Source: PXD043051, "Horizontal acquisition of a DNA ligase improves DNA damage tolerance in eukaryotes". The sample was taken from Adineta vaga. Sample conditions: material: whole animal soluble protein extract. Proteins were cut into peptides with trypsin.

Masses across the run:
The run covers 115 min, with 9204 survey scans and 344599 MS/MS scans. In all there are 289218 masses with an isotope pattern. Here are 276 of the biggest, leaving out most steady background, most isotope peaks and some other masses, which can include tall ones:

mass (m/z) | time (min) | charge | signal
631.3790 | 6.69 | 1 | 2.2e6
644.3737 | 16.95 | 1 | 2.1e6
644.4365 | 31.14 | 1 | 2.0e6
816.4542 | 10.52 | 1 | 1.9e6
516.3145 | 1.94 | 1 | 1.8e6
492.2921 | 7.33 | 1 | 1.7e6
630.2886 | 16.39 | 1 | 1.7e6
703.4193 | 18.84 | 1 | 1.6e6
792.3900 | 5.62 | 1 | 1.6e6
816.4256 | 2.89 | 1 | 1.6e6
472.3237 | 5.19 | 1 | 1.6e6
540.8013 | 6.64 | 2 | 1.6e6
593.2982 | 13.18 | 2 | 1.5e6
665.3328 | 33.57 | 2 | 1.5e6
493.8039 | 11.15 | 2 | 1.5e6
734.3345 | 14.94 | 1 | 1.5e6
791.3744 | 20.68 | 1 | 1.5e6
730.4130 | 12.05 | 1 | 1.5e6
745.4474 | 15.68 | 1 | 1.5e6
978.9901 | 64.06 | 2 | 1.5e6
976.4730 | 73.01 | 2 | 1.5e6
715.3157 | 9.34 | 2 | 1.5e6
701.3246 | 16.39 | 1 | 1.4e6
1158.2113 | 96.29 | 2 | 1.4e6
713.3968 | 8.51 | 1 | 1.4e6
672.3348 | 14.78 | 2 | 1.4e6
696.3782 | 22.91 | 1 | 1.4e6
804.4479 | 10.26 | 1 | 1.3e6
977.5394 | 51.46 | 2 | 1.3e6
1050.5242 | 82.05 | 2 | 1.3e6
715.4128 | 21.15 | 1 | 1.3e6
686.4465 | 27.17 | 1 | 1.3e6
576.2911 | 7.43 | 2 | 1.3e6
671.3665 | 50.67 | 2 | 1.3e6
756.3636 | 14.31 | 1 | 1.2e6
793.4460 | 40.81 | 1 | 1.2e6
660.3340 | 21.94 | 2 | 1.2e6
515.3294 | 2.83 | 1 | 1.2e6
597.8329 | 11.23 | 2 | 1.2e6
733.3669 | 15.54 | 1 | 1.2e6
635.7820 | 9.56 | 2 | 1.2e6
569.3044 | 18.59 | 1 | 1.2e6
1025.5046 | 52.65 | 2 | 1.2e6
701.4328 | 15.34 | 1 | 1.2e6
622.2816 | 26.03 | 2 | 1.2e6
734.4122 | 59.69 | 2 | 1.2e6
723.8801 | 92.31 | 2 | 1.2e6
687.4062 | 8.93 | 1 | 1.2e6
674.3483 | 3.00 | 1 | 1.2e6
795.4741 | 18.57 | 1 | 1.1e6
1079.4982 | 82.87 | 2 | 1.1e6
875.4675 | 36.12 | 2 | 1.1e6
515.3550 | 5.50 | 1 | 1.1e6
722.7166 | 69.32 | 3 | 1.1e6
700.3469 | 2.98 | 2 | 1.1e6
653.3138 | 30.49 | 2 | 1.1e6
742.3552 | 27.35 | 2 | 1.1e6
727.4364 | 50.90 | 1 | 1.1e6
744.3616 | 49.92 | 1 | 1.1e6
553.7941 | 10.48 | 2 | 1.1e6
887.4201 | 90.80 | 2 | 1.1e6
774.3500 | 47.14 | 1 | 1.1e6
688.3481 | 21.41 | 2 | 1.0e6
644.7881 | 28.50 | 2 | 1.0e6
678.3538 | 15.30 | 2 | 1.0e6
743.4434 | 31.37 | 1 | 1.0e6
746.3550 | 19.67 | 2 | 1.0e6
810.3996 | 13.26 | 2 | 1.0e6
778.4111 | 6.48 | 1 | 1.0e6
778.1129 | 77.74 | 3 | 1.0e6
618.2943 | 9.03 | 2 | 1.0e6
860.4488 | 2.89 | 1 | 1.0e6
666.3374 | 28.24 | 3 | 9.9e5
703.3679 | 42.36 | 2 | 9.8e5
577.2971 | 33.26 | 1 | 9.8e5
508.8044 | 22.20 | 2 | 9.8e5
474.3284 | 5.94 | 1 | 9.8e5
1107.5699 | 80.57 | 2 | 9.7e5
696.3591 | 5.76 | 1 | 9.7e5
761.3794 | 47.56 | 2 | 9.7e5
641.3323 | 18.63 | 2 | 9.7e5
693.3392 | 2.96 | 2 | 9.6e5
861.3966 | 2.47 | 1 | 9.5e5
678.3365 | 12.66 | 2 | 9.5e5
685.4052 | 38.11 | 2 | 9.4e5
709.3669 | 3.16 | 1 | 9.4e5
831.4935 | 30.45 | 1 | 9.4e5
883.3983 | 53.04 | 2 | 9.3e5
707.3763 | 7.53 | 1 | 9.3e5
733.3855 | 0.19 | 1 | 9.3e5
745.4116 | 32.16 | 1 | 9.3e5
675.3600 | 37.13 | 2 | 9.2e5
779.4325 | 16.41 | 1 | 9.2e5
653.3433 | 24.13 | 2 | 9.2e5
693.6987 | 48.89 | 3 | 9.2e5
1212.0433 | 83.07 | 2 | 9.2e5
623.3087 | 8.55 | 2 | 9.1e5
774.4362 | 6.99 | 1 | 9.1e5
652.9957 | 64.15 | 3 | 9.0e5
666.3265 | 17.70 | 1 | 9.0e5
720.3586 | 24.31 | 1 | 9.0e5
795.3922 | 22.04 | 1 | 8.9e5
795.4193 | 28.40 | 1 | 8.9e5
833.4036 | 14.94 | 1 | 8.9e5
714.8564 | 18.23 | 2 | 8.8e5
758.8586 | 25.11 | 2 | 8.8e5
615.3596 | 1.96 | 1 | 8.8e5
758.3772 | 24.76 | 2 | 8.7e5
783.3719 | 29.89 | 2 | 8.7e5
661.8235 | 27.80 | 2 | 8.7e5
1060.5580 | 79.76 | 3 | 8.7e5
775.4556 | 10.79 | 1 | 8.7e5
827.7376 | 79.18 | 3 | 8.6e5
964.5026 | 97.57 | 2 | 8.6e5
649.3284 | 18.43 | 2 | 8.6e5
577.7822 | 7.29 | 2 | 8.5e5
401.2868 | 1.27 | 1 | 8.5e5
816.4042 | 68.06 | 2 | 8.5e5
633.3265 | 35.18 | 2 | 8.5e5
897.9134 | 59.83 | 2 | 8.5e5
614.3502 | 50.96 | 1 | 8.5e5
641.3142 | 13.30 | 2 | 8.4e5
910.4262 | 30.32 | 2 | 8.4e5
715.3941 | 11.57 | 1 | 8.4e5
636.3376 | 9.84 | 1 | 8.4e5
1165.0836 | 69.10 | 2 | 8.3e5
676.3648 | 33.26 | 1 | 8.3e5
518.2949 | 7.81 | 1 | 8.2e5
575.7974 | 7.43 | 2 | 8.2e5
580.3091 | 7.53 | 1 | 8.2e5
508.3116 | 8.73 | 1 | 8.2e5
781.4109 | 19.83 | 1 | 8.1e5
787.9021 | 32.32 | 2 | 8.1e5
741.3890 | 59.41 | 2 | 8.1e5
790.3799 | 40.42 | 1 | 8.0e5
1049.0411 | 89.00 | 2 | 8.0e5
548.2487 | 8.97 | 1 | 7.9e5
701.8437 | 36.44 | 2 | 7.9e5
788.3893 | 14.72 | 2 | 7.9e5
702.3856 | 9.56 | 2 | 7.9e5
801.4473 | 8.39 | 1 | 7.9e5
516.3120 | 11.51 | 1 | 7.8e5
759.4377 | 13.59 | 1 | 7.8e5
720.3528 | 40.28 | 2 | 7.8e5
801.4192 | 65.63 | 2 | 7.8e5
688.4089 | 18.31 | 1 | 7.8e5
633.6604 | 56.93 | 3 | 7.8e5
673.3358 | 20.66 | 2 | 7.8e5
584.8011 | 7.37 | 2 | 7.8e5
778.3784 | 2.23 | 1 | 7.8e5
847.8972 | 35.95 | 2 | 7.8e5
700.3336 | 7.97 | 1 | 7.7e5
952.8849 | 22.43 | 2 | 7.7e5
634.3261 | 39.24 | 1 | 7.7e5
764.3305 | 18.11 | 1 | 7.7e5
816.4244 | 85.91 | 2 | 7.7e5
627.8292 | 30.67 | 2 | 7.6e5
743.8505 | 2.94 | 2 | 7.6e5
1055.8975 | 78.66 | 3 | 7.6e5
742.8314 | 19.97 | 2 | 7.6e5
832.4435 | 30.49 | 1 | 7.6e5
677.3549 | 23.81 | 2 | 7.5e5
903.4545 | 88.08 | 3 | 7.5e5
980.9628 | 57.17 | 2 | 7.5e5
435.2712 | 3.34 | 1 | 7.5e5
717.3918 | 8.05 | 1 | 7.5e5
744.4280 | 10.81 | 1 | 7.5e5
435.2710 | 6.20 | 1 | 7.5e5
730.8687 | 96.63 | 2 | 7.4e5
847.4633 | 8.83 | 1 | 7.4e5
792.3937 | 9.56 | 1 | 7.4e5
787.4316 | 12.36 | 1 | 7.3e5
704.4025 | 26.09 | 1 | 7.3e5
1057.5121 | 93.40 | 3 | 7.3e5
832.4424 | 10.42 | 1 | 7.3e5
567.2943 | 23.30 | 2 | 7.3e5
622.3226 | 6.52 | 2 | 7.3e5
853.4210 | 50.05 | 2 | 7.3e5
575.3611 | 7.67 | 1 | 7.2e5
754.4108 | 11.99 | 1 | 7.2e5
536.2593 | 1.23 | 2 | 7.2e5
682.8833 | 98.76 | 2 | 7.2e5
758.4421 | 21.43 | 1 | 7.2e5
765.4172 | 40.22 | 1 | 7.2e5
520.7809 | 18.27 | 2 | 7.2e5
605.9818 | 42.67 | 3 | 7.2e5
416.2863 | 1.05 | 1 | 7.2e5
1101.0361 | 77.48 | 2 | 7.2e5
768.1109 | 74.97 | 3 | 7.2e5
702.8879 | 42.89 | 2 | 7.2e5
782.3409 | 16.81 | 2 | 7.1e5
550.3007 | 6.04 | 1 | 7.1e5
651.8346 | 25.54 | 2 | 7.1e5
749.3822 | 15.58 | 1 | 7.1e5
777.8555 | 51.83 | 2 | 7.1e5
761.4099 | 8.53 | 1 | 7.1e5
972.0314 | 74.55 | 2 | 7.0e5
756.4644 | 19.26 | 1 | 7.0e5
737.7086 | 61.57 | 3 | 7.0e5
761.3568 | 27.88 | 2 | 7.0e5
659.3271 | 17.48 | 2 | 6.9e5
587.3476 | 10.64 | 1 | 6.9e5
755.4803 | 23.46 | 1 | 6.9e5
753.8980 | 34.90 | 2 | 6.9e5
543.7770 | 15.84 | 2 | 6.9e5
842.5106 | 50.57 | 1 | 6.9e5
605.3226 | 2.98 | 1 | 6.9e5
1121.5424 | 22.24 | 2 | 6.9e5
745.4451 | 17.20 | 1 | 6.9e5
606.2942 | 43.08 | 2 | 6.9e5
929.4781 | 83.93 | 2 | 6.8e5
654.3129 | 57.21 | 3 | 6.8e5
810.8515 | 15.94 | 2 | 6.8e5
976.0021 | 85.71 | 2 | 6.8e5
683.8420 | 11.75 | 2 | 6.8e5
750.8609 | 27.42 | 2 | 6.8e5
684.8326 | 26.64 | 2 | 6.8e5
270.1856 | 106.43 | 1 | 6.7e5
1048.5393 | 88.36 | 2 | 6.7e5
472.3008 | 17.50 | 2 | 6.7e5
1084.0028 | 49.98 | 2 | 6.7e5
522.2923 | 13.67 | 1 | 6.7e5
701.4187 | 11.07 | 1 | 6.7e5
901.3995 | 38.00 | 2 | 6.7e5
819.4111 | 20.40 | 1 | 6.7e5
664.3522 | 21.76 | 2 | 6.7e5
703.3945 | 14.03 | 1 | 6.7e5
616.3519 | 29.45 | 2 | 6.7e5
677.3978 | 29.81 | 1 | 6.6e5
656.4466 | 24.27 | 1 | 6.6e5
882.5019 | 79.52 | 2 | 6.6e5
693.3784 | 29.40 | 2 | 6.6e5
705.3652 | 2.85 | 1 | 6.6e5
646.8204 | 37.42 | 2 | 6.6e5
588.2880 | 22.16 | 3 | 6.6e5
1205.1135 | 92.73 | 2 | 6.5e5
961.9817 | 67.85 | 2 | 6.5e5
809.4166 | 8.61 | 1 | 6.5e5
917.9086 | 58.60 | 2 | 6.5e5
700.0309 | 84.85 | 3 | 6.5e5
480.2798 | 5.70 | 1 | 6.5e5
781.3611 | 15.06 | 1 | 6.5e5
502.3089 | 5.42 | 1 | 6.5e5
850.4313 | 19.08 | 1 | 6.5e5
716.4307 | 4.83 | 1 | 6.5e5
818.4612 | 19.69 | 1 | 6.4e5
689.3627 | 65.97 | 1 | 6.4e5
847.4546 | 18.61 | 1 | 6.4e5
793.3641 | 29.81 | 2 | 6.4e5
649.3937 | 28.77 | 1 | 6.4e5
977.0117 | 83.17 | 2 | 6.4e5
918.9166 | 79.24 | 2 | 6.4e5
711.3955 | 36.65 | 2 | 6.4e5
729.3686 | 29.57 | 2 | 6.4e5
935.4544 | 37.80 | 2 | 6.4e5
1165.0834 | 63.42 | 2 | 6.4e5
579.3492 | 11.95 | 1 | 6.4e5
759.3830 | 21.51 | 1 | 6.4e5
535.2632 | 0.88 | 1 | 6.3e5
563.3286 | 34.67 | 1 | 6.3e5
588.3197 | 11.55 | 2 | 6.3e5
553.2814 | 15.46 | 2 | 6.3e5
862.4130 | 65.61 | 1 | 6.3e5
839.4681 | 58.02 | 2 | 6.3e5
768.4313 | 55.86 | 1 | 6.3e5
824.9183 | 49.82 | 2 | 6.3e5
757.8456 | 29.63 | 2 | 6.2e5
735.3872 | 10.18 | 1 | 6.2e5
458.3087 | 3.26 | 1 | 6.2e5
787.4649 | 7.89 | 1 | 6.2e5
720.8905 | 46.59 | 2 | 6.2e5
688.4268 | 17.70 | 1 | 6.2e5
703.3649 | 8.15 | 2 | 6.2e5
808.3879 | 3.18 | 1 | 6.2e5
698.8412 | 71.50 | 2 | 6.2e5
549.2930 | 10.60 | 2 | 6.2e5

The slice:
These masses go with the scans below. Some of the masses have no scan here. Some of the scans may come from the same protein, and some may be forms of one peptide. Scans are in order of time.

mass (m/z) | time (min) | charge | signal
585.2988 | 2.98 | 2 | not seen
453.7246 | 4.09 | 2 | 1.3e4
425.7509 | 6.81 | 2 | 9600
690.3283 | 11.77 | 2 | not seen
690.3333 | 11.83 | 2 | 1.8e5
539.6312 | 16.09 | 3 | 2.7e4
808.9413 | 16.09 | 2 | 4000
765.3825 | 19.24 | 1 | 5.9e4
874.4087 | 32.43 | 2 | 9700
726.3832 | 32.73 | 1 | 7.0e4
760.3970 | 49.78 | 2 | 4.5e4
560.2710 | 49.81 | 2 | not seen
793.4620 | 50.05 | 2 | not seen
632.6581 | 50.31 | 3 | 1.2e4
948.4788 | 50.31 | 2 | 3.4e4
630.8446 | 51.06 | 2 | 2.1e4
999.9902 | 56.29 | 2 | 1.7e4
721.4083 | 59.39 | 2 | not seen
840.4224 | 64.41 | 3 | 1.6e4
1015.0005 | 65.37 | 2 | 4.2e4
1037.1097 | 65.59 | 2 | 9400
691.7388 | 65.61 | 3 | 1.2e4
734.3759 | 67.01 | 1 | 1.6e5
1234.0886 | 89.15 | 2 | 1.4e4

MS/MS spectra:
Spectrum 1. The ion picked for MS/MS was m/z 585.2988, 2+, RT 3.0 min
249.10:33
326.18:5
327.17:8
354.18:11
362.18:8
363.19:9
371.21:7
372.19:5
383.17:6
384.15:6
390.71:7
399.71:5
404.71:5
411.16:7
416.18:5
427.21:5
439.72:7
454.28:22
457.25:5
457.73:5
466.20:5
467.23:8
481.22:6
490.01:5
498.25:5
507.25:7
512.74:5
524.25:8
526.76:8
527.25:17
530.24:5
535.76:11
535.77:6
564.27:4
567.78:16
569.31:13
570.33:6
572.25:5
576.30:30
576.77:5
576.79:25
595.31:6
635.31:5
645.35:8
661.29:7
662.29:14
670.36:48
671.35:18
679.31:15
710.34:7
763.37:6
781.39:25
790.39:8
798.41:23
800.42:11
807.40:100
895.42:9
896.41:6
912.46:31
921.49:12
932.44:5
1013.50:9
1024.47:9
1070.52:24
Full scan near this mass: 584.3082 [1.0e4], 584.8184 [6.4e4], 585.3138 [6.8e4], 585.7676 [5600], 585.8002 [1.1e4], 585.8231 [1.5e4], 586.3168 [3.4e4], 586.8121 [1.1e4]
Identified fragments: y4+ 454.28, y5+ +D 569.31, y6+ +T 670.36, y7+ +Q 798.41, y7++ 399.71, y8+ +N 912.46, y9+ +T 1013.50, y9++ 507.25, y10+ +G 1070.52, y10++ 535.76, b4+ 372.19, y6-NH3++ 327.17, y7-NH3+ 781.39, y7-H2O++ 390.71, y8-NH3+ 895.42, y9-H2O++ 498.25, y10-H2O++ 526.76, y10-NH3++ 527.25, b4-H2O+ 354.18, p-H2O++ 576.30, p-NH3++ 576.79, internal-TDGH 411.16
Suggested sequence: VGTNQTDGHLK, probability 0.99

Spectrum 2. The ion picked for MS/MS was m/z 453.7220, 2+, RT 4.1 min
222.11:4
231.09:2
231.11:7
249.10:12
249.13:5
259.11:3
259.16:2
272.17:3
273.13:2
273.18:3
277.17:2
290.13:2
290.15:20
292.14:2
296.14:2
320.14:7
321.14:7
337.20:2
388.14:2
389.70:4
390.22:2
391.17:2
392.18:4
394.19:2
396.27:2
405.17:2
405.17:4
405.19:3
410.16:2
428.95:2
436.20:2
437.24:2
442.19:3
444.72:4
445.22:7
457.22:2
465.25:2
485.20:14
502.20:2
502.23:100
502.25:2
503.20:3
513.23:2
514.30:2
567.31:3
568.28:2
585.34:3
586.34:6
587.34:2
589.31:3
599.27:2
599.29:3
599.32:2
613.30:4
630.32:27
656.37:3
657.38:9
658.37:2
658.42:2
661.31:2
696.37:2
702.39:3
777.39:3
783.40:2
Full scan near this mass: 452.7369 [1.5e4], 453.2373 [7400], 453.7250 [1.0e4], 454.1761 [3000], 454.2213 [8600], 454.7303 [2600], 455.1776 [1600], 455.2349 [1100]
Identified fragments: y2+ +DR 290.15, y3+ +D 405.17, y4+ +P 502.23, y5+ +K 630.32, y6+ +F 777.39, y3-NH3+ 388.14, y4-NH3+ 485.20, y5-NH3+ 613.30, b2-H2O+ 259.11, b5-H2O+ 599.29, a2+ 249.13, p-H2O++ 444.72
Suggested sequence: EFKPDDR, probability 0.99

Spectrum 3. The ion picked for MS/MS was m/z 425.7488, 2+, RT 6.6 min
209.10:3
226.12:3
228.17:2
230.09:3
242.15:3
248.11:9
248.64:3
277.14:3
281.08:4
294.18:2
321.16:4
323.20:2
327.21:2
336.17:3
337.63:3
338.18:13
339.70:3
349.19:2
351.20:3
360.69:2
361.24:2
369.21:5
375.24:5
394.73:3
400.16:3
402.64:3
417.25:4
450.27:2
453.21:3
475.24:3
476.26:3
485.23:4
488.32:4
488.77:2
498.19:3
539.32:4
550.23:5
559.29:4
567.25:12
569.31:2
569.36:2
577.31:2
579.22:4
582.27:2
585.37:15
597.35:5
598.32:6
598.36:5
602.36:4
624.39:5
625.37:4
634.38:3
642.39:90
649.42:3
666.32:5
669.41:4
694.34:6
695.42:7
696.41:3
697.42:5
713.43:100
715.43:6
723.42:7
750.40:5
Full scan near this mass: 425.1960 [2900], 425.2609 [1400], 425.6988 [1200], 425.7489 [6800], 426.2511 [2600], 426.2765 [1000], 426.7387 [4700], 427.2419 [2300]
Identified fragments: y3+ +TVR 375.24, y4+ +I 488.32, y5+ +P 585.37, y6+ +G 642.39, y7+ +A 713.43, b2+ +HA 209.10, b5+ +GPI 476.26, b6+ +T 577.31, y6-H2O+ 624.39, y6-NH3+ 625.37, y7-H2O+ 695.42, y7-NH3+ 696.41, b3-H2O+ 248.11, b6-H2O+ 559.29, internal-AGP 226.12, internal-GPIT 369.21
Suggested sequence: HAGPITVR, probability 0.99

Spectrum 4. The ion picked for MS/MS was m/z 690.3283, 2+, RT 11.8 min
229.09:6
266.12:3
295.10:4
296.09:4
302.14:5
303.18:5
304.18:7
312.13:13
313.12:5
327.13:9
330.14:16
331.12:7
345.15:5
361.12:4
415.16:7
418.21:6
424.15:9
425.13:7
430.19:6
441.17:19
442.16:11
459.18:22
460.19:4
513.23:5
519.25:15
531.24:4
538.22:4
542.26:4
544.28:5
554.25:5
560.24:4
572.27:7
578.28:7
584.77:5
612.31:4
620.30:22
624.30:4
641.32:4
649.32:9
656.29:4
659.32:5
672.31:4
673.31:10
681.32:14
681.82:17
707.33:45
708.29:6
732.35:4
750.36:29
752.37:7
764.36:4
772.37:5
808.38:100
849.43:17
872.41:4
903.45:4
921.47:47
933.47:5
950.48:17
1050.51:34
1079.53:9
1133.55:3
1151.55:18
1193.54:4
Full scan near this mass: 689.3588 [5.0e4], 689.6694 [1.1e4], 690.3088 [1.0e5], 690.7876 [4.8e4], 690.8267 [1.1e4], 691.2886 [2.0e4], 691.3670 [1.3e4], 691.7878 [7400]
Identified fragments: y2+ +QR 303.18, y3+ +D 418.21, y4+ +T 519.25, y5+ +T 620.30, y6+ +S 707.33, y7+ +T 808.38, y8+ +I 921.47, y9+ +E 1050.51, y10+ +T 1151.55, b2+ +NN 229.09, b3+ +T 330.14, b4+ +E 459.18, b5+ +I 572.27, b6+ +T 673.31, y8-H2O+ 903.45, y10-H2O+ 1133.55, y11-H2O++ 624.30, b3-H2O+ 312.13, b3-NH3+ 313.12, b4-H2O+ 441.17, b4-NH3+ 442.16, b5-H2O+ 554.25, b6-NH3+ 656.29, a3+ 302.14, a5+ 544.28, p-H2O++ 681.32, p-NH3++ 681.82
Suggested sequence: NNTEITSTTDQR, probability 0.99

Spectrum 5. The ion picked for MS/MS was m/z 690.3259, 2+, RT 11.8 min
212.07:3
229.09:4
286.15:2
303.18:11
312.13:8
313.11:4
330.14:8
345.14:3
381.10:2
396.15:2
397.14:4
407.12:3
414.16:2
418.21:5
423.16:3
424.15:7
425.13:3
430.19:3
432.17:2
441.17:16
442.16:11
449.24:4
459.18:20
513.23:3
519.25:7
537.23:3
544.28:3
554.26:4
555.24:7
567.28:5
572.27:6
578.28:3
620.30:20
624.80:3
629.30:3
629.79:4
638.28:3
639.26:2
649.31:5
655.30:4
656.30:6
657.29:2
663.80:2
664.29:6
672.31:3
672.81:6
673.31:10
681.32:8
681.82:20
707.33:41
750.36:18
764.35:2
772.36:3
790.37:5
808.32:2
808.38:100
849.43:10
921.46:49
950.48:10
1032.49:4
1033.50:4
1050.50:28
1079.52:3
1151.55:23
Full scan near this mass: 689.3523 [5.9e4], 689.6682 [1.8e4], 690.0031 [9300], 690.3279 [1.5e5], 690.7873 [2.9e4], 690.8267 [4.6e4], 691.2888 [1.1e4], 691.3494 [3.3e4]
The same precursor as scan 4 and at about the same time. Recurring here: that scan's y3+, y4+, y5+, y6+, y7+, y8+, y9+ and y10+.
Identified fragments: y2+ +QR 303.18, y3+ +D 418.21, y4+ +T 519.25, y5+ +T 620.30, y6+ +S 707.33, y7+ +T 808.38, y8+ +I 921.46, y9+ +E 1050.50, y10+ +T 1151.55, b2+ +NN 229.09, b3+ +T 330.14, b4+ +E 459.18, b5+ +I 572.27, b6+ +T 673.31, y2-NH3+ 286.15, y7-H2O+ 790.37, y9-H2O+ 1032.49, y10-H2O++ 567.28, b2-NH3+ 212.07, b3-H2O+ 312.13, b3-NH3+ 313.11, b4-H2O+ 441.17, b5-H2O+ 554.26, b5-NH3+ 555.24, b6-H2O+ 655.30, a5+ 544.28, p-H2O++ 681.32, p-NH3++ 681.82, internal-NTE 345.14, y9-H2O+ iso1 1033.50
Suggested sequence: NNTEITSTTDQR, probability 0.99

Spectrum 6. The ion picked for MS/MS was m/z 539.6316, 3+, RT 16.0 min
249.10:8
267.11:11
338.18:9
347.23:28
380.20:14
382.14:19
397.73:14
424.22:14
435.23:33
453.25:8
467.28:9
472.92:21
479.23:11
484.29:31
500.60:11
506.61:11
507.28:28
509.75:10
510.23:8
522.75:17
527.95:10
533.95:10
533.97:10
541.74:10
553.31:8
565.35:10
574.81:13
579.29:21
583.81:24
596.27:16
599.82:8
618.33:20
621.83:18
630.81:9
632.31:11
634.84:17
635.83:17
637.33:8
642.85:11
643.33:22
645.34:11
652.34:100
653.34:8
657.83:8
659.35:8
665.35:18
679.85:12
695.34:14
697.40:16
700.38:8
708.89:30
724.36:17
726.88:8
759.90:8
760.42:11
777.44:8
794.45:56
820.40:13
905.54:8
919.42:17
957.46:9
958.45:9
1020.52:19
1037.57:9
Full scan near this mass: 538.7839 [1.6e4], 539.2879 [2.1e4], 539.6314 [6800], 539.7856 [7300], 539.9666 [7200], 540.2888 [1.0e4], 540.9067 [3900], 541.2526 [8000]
Identified fragments: y3+ +SLK 347.23, y4+ +H 484.29, y6+ +NV 697.40, y7+ +P 794.45, y7++ 397.73, y9+ +DK 1037.57, y10++ +E 583.81, y11++ +H 652.34, y11+++ 435.23, y12++ +I 708.89, y12+++ 472.92, y13+++ +T 506.61, b6+ 695.34, b11++ 635.83, y5-H2O+ 565.35, y10-H2O++ 574.81, y11-H2O++ 643.33, y12-NH3++ 700.38, b13-H2O++ 726.88, p-NH3+++ 533.95, internal-HE-H2O 249.10, internal-HE 267.11, internal-HSL 338.18, internal-IHE 380.20, internal-HED 382.14, internal-HEDK 510.23
Suggested sequence: VTIHEDKPNVHSLK, probability 0.99

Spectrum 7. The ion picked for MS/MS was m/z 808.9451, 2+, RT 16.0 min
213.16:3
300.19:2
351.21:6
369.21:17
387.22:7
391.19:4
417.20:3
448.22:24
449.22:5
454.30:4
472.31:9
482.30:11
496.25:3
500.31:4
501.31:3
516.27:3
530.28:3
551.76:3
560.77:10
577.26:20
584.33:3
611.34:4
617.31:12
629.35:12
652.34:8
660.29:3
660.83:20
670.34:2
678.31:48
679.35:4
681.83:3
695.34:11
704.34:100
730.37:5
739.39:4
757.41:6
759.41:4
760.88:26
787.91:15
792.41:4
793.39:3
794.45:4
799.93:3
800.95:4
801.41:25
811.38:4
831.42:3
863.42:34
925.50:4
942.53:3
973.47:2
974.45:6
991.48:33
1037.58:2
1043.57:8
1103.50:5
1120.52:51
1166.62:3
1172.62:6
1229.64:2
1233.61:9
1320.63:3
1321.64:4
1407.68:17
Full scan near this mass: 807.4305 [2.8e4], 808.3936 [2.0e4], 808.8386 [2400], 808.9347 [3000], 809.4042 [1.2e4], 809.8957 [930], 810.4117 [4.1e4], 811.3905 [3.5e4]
Same neutral mass as scan 6, in a different charge state and at about the same time. Recurring here: that scan's b6+, y7+, y9+ and y11++.
Identified fragments: y7+ 794.45, y9+ +DK 1037.58, y10+ +E 1166.62, y11++ +H 652.34, y13++ +TI 759.41, b6+ 695.34, b12++ 679.35, b12-H2O++ 670.34, p-H2O++ 799.93
Suggested sequence: VTIHEDKPNVHSLK, probability 0.90

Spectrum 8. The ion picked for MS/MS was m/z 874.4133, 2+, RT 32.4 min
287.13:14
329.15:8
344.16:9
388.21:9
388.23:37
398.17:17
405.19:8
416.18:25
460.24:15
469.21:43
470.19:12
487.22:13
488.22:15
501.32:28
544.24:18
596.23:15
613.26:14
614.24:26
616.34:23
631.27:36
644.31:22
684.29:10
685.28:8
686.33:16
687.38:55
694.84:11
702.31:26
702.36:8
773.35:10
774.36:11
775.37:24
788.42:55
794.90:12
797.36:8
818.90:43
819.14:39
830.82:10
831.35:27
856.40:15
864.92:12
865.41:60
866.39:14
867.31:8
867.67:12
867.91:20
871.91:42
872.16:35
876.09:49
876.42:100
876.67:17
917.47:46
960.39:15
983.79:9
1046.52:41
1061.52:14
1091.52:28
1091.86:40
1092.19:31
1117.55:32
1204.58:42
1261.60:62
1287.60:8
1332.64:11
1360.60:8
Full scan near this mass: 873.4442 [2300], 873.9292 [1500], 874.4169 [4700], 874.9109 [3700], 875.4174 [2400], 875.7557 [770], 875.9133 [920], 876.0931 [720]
Identified fragments: y3+ +NVR 388.23, y4+ +I 501.32, y5+ +D 616.34, y6+ +A 687.38, y7+ +T 788.42, y8+ +E 917.47, y9+ +E 1046.52, y10+ +A 1117.55, y11+ +S 1204.58, y12+ +G 1261.60, y13+ +A 1332.64, y15++ +NT 774.36, b4+ 416.18, b5+ +A 487.22, b6+ +G 544.24, b7+ +S 631.27, b8+ +A 702.31, b9+ +E 831.35, b10+ +E 960.39, b14+ 1360.60, b4-H2O+ 398.17, b5-H2O+ 469.21, b5-NH3+ 470.19, b7-H2O+ 613.26, b7-NH3+ 614.24, b8-H2O+ 684.29, b8-NH3+ 685.28, a3+ 287.13, p-H2O++ 865.41
Suggested sequence: AENTAGSAEETADINVR, probability 0.99

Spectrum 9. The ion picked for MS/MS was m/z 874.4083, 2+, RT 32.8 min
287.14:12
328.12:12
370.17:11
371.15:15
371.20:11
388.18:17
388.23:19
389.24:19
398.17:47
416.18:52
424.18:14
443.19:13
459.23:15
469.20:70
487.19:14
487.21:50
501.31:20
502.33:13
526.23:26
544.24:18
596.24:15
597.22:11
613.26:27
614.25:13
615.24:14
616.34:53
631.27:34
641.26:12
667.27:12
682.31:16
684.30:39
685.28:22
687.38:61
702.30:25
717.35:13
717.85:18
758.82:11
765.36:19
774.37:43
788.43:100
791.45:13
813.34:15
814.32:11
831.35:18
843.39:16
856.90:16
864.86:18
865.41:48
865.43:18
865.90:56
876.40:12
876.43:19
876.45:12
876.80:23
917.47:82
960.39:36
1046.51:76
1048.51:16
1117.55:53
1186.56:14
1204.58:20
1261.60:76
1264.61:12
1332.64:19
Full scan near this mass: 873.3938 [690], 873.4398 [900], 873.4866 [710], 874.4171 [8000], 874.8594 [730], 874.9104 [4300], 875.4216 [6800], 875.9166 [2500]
The same precursor as scan 8 and at about the same time. The peaks in common include scan 8's y7+, y8+, y9+, y10+, y11+, y12+, y13+ and y15++.
Identified fragments: y3+ +NVR 388.23, y4+ +I 501.31, y5+ +D 616.34, y6+ +A 687.38, y7+ +T 788.43, y8+ +E 917.47, y9+ +E 1046.51, y10+ +A 1117.55, y11+ +S 1204.58, y12+ +G 1261.60, y13+ +A 1332.64, y14++ +T 717.35, y15++ +N 774.37, b4+ 416.18, b5+ +A 487.21, b6+ +G 544.24, b7+ +S 631.27, b8+ +A 702.30, b9+ +E 831.35, b10+ +E 960.39, y3-NH3+ 371.20, y11-H2O+ 1186.56, y15-H2O++ 765.36, b4-H2O+ 398.17, b5-H2O+ 469.20, b6-H2O+ 526.23, b7-H2O+ 613.26, b7-NH3+ 614.25, b8-H2O+ 684.30, b8-NH3+ 685.28, b9-H2O+ 813.34, b9-NH3+ 814.32, a3+ 287.14, a4+ 388.18, p-H2O++ 865.41, p-NH3++ 865.90, y14++ iso1 717.85
Suggested sequence: AENTAGSAEETADINVR, probability 0.99

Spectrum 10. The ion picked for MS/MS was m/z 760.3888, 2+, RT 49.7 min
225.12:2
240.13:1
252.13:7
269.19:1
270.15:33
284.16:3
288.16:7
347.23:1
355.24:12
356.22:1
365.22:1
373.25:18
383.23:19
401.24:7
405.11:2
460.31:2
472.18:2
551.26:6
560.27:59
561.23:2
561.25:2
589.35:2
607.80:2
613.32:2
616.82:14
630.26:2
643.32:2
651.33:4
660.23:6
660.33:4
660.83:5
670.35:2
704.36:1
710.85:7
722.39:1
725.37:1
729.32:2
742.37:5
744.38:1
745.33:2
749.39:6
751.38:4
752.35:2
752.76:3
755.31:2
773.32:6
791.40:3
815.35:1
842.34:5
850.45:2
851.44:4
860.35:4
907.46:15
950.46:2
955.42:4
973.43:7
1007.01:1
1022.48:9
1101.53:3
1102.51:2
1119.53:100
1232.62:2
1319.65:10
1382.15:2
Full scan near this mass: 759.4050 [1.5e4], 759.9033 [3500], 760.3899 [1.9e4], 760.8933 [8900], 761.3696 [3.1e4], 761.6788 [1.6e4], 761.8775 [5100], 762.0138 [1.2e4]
Identified fragments: none made
Suggested sequence: unidentified

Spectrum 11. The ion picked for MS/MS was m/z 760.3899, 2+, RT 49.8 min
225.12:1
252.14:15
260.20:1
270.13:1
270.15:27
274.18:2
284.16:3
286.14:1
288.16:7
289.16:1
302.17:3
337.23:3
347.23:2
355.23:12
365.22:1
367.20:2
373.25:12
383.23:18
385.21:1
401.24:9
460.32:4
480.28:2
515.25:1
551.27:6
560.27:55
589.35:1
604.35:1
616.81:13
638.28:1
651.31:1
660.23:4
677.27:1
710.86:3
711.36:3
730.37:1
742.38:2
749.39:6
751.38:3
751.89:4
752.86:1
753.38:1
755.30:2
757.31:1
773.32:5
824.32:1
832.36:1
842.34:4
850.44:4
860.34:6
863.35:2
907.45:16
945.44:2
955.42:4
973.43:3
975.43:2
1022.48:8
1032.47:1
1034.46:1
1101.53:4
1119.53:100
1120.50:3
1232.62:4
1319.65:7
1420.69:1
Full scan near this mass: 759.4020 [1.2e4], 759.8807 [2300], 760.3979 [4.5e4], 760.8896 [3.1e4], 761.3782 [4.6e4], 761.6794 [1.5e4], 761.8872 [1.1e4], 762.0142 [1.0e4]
Identified fragments: none made
Suggested sequence: no peptide assigned

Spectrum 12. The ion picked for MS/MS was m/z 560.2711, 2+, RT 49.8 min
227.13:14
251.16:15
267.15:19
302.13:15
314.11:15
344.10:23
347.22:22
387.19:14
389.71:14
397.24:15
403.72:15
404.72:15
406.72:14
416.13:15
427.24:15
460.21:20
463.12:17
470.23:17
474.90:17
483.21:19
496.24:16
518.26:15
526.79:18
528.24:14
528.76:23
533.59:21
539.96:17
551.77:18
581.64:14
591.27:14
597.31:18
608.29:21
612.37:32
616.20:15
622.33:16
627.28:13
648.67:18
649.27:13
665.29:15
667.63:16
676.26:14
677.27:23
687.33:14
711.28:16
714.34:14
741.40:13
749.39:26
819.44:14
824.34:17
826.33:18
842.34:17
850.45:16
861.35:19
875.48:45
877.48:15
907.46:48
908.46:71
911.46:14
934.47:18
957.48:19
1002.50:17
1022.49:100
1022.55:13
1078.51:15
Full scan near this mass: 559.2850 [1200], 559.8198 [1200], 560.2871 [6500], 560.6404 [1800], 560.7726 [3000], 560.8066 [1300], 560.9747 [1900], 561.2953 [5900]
Identified fragments: y6+ 749.39, y7+ +T 850.45, y8+ +G 907.46, y9+ +D 1022.49, b8-H2O+ 842.34, p-NH3++ 551.77
Suggested sequence: PDGTC[Carbamidomethyl]ELSIK, probability 0.99

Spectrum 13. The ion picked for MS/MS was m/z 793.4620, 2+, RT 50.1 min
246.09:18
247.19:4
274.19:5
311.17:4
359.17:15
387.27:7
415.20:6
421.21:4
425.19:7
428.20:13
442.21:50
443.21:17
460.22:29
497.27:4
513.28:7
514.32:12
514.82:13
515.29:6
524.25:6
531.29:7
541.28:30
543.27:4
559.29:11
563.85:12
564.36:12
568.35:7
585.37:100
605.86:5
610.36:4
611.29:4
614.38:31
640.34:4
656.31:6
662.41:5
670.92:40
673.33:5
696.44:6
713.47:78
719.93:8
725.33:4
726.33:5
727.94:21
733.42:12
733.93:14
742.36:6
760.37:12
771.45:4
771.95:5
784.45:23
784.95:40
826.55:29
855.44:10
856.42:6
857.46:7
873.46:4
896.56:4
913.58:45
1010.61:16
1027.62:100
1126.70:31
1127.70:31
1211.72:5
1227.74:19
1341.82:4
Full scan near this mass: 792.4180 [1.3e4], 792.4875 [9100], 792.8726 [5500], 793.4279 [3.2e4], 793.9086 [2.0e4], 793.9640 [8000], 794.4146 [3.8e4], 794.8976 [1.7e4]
Identified fragments: y2+ +VR 274.19, y3+ +I 387.27, y5+ +PT 585.37, y6+ +K 713.47, y7+ +I 826.55, y8+ +S 913.58, y9+ +N 1027.62, y9++ 514.32, y10+ +V 1126.70, y10++ 563.85, y11+ +T 1227.74, y11++ 614.38, y12++ +L 670.92, y13++ +N 727.94, b2+ +MN 246.09, b3+ +L 359.17, b4+ +T 460.22, b5+ +V 559.29, b7+ +NS 760.37, b8+ +I 873.46, y5-NH3+ 568.35, y6-NH3+ 696.44, y8-NH3+ 896.56, y9-NH3+ 1010.61, y11-NH3++ 605.86, b4-H2O+ 442.21, b5-H2O+ 541.28, b6-NH3+ 656.31, b7-H2O+ 742.36, b8-H2O+ 855.44, b8-NH3+ 856.42, p-H2O++ 784.45, p-NH3++ 784.95, y9++ iso1 514.82, y10++ iso1 564.36, y10+ iso1 1127.70
Suggested sequence: MNLTVNSIKPTIVR, probability 0.99

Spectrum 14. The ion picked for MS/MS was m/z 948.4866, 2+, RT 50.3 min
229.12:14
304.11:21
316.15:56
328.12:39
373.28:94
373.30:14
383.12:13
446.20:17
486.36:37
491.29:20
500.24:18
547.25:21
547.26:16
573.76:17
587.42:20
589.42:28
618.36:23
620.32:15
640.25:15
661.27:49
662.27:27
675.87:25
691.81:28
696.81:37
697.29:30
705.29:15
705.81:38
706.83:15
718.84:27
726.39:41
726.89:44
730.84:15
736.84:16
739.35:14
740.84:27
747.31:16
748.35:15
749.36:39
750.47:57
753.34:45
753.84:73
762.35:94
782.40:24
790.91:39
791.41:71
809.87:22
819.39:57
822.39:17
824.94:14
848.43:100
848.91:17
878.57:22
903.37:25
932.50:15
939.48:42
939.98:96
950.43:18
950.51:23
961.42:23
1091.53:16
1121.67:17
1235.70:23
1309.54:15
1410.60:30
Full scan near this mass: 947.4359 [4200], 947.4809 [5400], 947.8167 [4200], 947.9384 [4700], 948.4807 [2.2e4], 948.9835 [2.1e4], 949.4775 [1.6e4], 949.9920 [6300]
Identified fragments: y3+ +LIK 373.28, y4+ +L 486.36, y5+ +T 587.42, y6+ +Y 750.47, y7+ +K 878.57, y9+ +QD 1121.67, y10+ +N 1235.70, y10++ 618.36, y11++ +D 675.87, y12++ +T 726.39, y13++ +E 790.91, y14++ +D 848.43, b3+ +SLD 316.15, b6+ +ETD 661.27, b8+ +NQ 903.37, b11+ +DKY 1309.54, b12+ +T 1410.60, b12++ 705.81, b13++ +L 762.35, y13-NH3++ 782.40, b12-H2O++ 696.81, b12-NH3++ 697.29, b13-H2O++ 753.34, b13-NH3++ 753.84, b14-H2O++ 809.87, p-H2O++ 939.48, p-NH3++ 939.98, internal-LD 229.12, internal-YTLL 491.29, y12++ iso1 726.89, y13++ iso1 791.41
Suggested sequence: SLDETDNQDKYTLLIK, probability 0.99

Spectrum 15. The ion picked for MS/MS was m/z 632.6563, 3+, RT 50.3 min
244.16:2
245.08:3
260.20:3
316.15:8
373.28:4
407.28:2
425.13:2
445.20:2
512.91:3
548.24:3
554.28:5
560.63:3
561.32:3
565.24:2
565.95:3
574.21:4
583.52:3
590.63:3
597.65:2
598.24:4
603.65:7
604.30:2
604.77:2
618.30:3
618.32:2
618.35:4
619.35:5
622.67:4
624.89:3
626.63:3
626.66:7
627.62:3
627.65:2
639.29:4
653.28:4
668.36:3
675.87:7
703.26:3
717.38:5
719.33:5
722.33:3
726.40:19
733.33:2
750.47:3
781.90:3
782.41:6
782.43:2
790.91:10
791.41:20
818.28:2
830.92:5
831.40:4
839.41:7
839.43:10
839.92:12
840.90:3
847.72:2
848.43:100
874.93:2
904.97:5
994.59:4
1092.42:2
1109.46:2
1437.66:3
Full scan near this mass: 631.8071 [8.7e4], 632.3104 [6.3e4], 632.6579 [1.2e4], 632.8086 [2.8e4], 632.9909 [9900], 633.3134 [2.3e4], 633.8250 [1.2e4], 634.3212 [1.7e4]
The same neutral mass as scan 14, at another charge and at about the same time. Shared peaks include scan 14's b3+, y3+, y6+, y10++, y11++, y12++, y13++ and y14++.
Identified fragments: y2+ +IK 260.20, y3+ +L 373.28, y6+ +YTL 750.47, y9++ +QDK 561.32, y10++ +N 618.35, y11++ +D 675.87, y12++ +T 726.40, y13++ +E 790.91, y14++ +D 848.43, y14+++ 565.95, y15++ +L 904.97, b3+ +SLD 316.15, y12-H2O++ 717.38, y13-H2O++ 781.90, y13-NH3++ 782.41, y14-H2O++ 839.41, y14-NH3++ 839.92, b10-NH3++ 565.24, p-H2O+++ 626.66, internal-DE 245.08
Suggested sequence: SLDETDNQDKYTLLIK, probability 0.99

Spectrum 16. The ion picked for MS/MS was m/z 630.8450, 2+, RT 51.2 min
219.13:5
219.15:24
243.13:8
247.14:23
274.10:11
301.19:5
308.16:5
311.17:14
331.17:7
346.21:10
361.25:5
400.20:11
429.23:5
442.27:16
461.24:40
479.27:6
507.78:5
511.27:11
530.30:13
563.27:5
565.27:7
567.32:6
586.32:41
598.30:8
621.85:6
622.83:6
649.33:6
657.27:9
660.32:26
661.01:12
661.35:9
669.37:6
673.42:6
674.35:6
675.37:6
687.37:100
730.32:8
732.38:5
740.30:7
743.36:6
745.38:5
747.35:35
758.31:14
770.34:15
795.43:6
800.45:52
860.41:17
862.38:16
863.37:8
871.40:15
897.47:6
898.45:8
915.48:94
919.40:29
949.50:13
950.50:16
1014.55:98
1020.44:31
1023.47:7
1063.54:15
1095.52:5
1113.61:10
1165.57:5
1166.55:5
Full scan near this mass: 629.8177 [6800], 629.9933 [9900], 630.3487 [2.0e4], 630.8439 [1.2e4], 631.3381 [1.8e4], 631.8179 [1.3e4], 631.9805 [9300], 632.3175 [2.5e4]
Identified fragments: y4+ 442.27, y6+ +GS 586.32, b2+ +FV 247.14, b3+ +V 346.21, b4+ +D 461.24, b6+ +VN 674.35, a2+ 219.15
Suggested sequence: FVVDVNGSPTPK with an M+1 precursor, probability 0.45; or anything else, probability 0.55

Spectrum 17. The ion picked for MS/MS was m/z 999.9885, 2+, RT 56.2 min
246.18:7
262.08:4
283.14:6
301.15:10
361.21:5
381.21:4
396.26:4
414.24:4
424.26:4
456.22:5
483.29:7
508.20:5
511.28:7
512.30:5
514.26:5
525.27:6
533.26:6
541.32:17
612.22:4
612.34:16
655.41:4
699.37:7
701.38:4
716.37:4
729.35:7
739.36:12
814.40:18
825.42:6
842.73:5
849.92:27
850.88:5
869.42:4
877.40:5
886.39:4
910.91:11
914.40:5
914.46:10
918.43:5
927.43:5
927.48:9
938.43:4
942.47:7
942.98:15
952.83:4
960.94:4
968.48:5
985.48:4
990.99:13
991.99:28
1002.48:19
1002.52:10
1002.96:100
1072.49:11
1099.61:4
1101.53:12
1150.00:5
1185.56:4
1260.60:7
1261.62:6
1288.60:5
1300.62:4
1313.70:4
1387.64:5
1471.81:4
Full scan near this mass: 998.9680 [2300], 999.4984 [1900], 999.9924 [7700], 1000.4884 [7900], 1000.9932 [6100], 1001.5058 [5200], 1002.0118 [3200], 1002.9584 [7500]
Identified fragments: none made
Suggested sequence: no peptide assigned

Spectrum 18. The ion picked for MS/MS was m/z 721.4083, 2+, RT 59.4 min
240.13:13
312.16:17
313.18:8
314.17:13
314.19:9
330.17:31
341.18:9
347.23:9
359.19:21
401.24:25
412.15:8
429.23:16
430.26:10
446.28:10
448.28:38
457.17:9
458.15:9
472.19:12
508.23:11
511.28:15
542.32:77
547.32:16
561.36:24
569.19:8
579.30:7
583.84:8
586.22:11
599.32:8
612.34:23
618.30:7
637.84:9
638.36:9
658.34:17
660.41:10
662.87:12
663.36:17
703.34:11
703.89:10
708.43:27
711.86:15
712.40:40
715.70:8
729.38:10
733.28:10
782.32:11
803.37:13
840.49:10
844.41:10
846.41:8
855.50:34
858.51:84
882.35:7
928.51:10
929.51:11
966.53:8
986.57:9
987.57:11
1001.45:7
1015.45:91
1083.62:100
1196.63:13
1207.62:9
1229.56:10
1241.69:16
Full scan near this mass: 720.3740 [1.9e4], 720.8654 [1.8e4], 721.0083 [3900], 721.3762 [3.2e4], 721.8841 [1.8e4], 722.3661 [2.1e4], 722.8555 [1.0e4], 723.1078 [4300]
Identified fragments: y3+ +WLK 446.28, y4+ +T 547.32, y5+ +L 660.41, y7+ +PT 858.51, y8+ +Q 986.57, y9+ +P 1083.62, y9++ 542.32, y11+ +GT 1241.69, b4+ 359.19, y10-H2O++ 583.84, y11-H2O++ 612.34, y12-H2O++ 662.87, y12-NH3++ 663.36, b3-H2O+ 240.13, b4-H2O+ 341.18, p-H2O++ 712.40, internal-PTLTW 599.32, internal-PQPTLT 638.36, y8+ iso1 987.57
Suggested sequence: VTGTPQPTLTWLK, probability 0.99

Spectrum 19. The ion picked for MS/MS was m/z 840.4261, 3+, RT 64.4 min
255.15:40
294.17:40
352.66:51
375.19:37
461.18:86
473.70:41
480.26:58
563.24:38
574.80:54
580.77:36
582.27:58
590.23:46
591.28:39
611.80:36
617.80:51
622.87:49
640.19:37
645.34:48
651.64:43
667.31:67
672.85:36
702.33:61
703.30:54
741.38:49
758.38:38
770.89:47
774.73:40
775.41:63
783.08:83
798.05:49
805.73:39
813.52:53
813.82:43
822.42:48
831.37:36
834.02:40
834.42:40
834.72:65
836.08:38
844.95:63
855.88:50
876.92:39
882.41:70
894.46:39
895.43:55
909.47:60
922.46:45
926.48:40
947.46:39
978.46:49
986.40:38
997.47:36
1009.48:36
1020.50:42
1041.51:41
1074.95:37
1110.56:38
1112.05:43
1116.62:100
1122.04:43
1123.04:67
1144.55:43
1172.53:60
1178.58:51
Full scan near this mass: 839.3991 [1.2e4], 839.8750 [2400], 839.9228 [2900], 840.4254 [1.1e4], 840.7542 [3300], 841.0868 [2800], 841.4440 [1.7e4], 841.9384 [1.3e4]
Identified fragments: y3+ +WFK 480.26, y9+ 1116.62, y10++ +K 622.87, y14++ 844.95, y19+++ 783.08, b4+ 461.18, b5+ +E 590.23, b6+ +L 703.30, b7+ +Q 831.37, b12++ 702.33, b18++ 1020.50, y6-NH3+ 775.41, b17-H2O++ 947.46, b20-NH3++ 1178.58, p-H2O+++ 834.42
Suggested sequence: GDKC[Carbamidomethyl]ELQC[Carbamidomethyl]AVNKPNIALQWFK, probability 0.90

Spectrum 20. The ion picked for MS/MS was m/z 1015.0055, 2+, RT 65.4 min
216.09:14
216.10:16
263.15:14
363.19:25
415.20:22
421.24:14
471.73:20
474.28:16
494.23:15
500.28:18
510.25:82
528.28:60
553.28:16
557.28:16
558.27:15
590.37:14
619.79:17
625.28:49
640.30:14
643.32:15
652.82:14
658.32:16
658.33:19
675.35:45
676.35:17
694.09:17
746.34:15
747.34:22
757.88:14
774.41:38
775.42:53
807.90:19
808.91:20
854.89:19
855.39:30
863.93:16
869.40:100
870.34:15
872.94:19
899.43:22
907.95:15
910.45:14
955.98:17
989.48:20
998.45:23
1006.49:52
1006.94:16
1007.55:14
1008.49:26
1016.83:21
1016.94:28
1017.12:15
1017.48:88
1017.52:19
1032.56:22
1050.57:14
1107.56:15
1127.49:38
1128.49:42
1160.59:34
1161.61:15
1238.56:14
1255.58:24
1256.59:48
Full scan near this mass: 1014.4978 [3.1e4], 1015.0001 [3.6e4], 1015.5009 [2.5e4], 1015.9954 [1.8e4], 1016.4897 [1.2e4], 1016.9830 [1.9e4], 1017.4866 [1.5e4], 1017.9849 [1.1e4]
Identified fragments: none made
Suggested sequence: unknown

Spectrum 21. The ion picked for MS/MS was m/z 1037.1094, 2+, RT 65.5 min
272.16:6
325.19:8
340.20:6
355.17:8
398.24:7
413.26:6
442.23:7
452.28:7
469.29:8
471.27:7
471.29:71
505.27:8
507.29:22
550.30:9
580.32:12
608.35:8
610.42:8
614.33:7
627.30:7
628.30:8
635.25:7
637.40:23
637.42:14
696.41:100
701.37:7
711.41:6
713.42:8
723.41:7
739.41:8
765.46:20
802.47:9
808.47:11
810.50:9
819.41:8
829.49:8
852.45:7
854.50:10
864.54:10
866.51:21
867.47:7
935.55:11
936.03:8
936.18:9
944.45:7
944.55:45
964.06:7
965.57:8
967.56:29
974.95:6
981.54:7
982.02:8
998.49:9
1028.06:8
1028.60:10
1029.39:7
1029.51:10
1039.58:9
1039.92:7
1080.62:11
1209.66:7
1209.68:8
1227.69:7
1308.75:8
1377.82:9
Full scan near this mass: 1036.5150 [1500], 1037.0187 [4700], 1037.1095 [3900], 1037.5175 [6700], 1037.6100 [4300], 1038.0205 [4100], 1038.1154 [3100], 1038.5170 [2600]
Identified fragments: y4+ 471.29, y6+ +PQ 696.41, y8+ +GL 866.51, y9+ +T 967.56, y10+ +I 1080.62, y11+ +E 1209.68, y12+ +V 1308.75, y17++ 944.55, b6+ 637.40, b7+ +Q 765.46, b8+ +V 864.54, b13+ 1377.82, b18++ 964.06, y17-H2O++ 935.55, y17-NH3++ 936.03, b5-NH3+ 507.29, p-NH3++ 1028.60, internal-ITG 272.16, internal-PLQL 452.28, internal-PQPQV 550.30
Suggested sequence: GKPLQLQVEITGLPQPQVK, probability 0.99

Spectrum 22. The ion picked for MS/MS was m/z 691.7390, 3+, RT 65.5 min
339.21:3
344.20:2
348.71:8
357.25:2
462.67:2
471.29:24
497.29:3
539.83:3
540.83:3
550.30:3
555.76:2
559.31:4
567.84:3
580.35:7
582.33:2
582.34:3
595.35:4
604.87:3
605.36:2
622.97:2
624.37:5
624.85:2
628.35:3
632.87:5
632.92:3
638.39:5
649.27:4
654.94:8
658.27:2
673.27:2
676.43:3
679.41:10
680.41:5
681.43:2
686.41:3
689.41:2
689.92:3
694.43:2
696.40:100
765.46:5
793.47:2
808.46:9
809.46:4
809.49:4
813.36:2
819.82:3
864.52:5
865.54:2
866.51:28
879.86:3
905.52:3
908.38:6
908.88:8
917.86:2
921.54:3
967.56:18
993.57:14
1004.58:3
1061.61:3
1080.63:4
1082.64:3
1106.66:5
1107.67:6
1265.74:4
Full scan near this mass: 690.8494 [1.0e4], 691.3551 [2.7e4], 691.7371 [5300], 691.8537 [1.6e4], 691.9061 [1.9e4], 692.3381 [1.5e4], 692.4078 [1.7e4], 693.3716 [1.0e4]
Same neutral mass as scan 21, at another charge and at about the same time. The peaks in common include scan 21's b7+, b8+, y4+, y6+, y8+, y9+ and y10+.
Identified fragments: y4+ 471.29, y6+ +PQ 696.40, y6++ 348.71, y7+ +L 809.49, y8+ +G 866.51, y9+ +T 967.56, y10+ +I 1080.63, y10++ 540.83, b7+ 765.46, b8+ +V 864.52, b9+ +E 993.57, b9++ 497.29, b10+ +I 1106.66, b12++ +TG 632.87, b13++ +L 689.41, y5-NH3+ 582.33, b11-H2O++ 595.35, b13-H2O++ 680.41, b17-H2O++ 905.52, internal-PLQ 339.21, internal-PQPQV 550.30, internal-PLQLQ 580.35, internal-PLQLQV 679.41, b10+ iso1 1107.67
Suggested sequence: GKPLQLQVEITGLPQPQVK, probability 0.90

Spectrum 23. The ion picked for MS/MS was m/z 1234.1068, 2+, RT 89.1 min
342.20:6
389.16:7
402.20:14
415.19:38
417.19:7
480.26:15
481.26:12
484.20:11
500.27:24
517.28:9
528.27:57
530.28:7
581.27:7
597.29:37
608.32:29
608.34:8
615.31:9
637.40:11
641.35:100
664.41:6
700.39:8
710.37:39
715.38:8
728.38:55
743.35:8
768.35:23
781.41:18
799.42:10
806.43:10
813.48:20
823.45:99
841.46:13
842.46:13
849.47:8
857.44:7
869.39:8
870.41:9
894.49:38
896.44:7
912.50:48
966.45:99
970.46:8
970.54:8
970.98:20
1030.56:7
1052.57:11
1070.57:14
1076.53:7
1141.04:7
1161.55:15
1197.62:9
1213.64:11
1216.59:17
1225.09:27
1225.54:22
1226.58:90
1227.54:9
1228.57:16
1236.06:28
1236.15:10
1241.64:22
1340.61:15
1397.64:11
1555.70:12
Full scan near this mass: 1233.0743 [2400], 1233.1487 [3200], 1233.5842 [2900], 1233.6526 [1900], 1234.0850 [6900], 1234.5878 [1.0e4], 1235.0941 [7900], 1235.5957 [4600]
Identified fragments: y3+ +WFK 480.26, y4+ +Q 608.32, y5+ +C[Carbamidomethyl] 768.35, y6+ +T 869.39, y7+ +P 966.45, y9+ +PY 1226.58, y10+ +N 1340.61, y11+ +G 1397.64, y13+ +GT 1555.70, y15++ +IA 870.41, y17++ +LS 970.46, b4+ 415.19, b5+ +I 528.27, b6+ +L 641.35, b7+ +S 728.38, b8+ +I 841.46, b9+ +A 912.50, b11+ +GT 1070.57, b13+ +GN 1241.64, b7-H2O+ 710.37, b8-H2O+ 823.45, b9-H2O+ 894.49, b11-H2O+ 1052.57, a5+ 500.27, a8+ 813.48, a13+ 1213.64, p-H2O++ 1225.09, b8+ iso1 842.46
Suggested sequence: GEDLILSIAGTGNPYPTC[Carbamidomethyl]QWFK, probability 0.99

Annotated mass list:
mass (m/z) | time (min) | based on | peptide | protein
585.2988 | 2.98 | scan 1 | VGTNQTDGHLK | Ig-like domain-containing protein (A0A814QZZ7)
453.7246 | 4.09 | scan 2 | EFKPDDR | Ig-like domain-containing protein (A0A814QZZ7)
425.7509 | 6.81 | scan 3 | HAGPITVR | Ig-like domain-containing protein (A0A814QZZ7)
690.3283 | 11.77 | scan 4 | NNTEITSTTDQR | Ig-like domain-containing protein (A0A814QZZ7)
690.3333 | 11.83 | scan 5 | NNTEITSTTDQR | Ig-like domain-containing protein (A0A814QZZ7)
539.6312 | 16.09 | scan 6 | VTIHEDKPNVHSLK | Ig-like domain-containing protein (A0A814QZZ7)
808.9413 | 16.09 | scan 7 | VTIHEDKPNVHSLK | Ig-like domain-containing protein (A0A814QZZ7)
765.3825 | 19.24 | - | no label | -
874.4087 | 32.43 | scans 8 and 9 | AENTAGSAEETADINVR | Ig-like domain-containing protein (A0A814QZZ7)
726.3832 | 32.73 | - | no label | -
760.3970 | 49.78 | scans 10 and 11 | no label | -
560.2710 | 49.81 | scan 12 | PDGTC[Carbamidomethyl]ELSIK | Ig-like domain-containing protein (A0A814QZZ7)
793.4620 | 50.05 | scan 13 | MNLTVNSIKPTIVR | Ig-like domain-containing protein (A0A814QZZ7)
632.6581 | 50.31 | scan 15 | SLDETDNQDKYTLLIK | Ig-like domain-containing protein (A0A814QZZ7)
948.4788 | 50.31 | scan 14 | SLDETDNQDKYTLLIK | Ig-like domain-containing protein (A0A814QZZ7)
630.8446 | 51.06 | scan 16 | FVVDVNGSPTPK with an M+1 precursor (only a guess) | Ig-like domain-containing protein (A0A814QZZ7), if the peptide is right
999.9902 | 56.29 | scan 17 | no label | -
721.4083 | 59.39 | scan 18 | VTGTPQPTLTWLK | Ig-like domain-containing protein (A0A814QZZ7)
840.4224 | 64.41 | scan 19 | GDKC[Carbamidomethyl]ELQC[Carbamidomethyl]AVNKPNIALQWFK | Ig-like domain-containing protein (A0A814QZZ7)
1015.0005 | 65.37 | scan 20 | no label | -
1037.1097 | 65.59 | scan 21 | GKPLQLQVEITGLPQPQVK | Ig-like domain-containing protein (A0A814QZZ7)
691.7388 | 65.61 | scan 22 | GKPLQLQVEITGLPQPQVK | Ig-like domain-containing protein (A0A814QZZ7)
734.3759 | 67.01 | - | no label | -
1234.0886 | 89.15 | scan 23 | GEDLILSIAGTGNPYPTC[Carbamidomethyl]QWFK | Ig-like domain-containing protein (A0A814QZZ7)

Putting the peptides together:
- Scans 1, 2, 3, 4, 5, 6, 7, 8, 9, 12, 13, 14, 15, 18, 19, 21, 22 and 23: 13 peptides of Ig-like domain-containing protein (XAT740_LOCUS19647, A0A814QZZ7, Adineta ricciae). These scans cover residues 2427-2447, 2703-2736, 2855-2879, 3001-3013, 3059-3069, 3214-3227, 3254-3267, 3278-3296, 3589-3595 and 3602-3627 of its 6079 residues. Scan 16 may belong here too.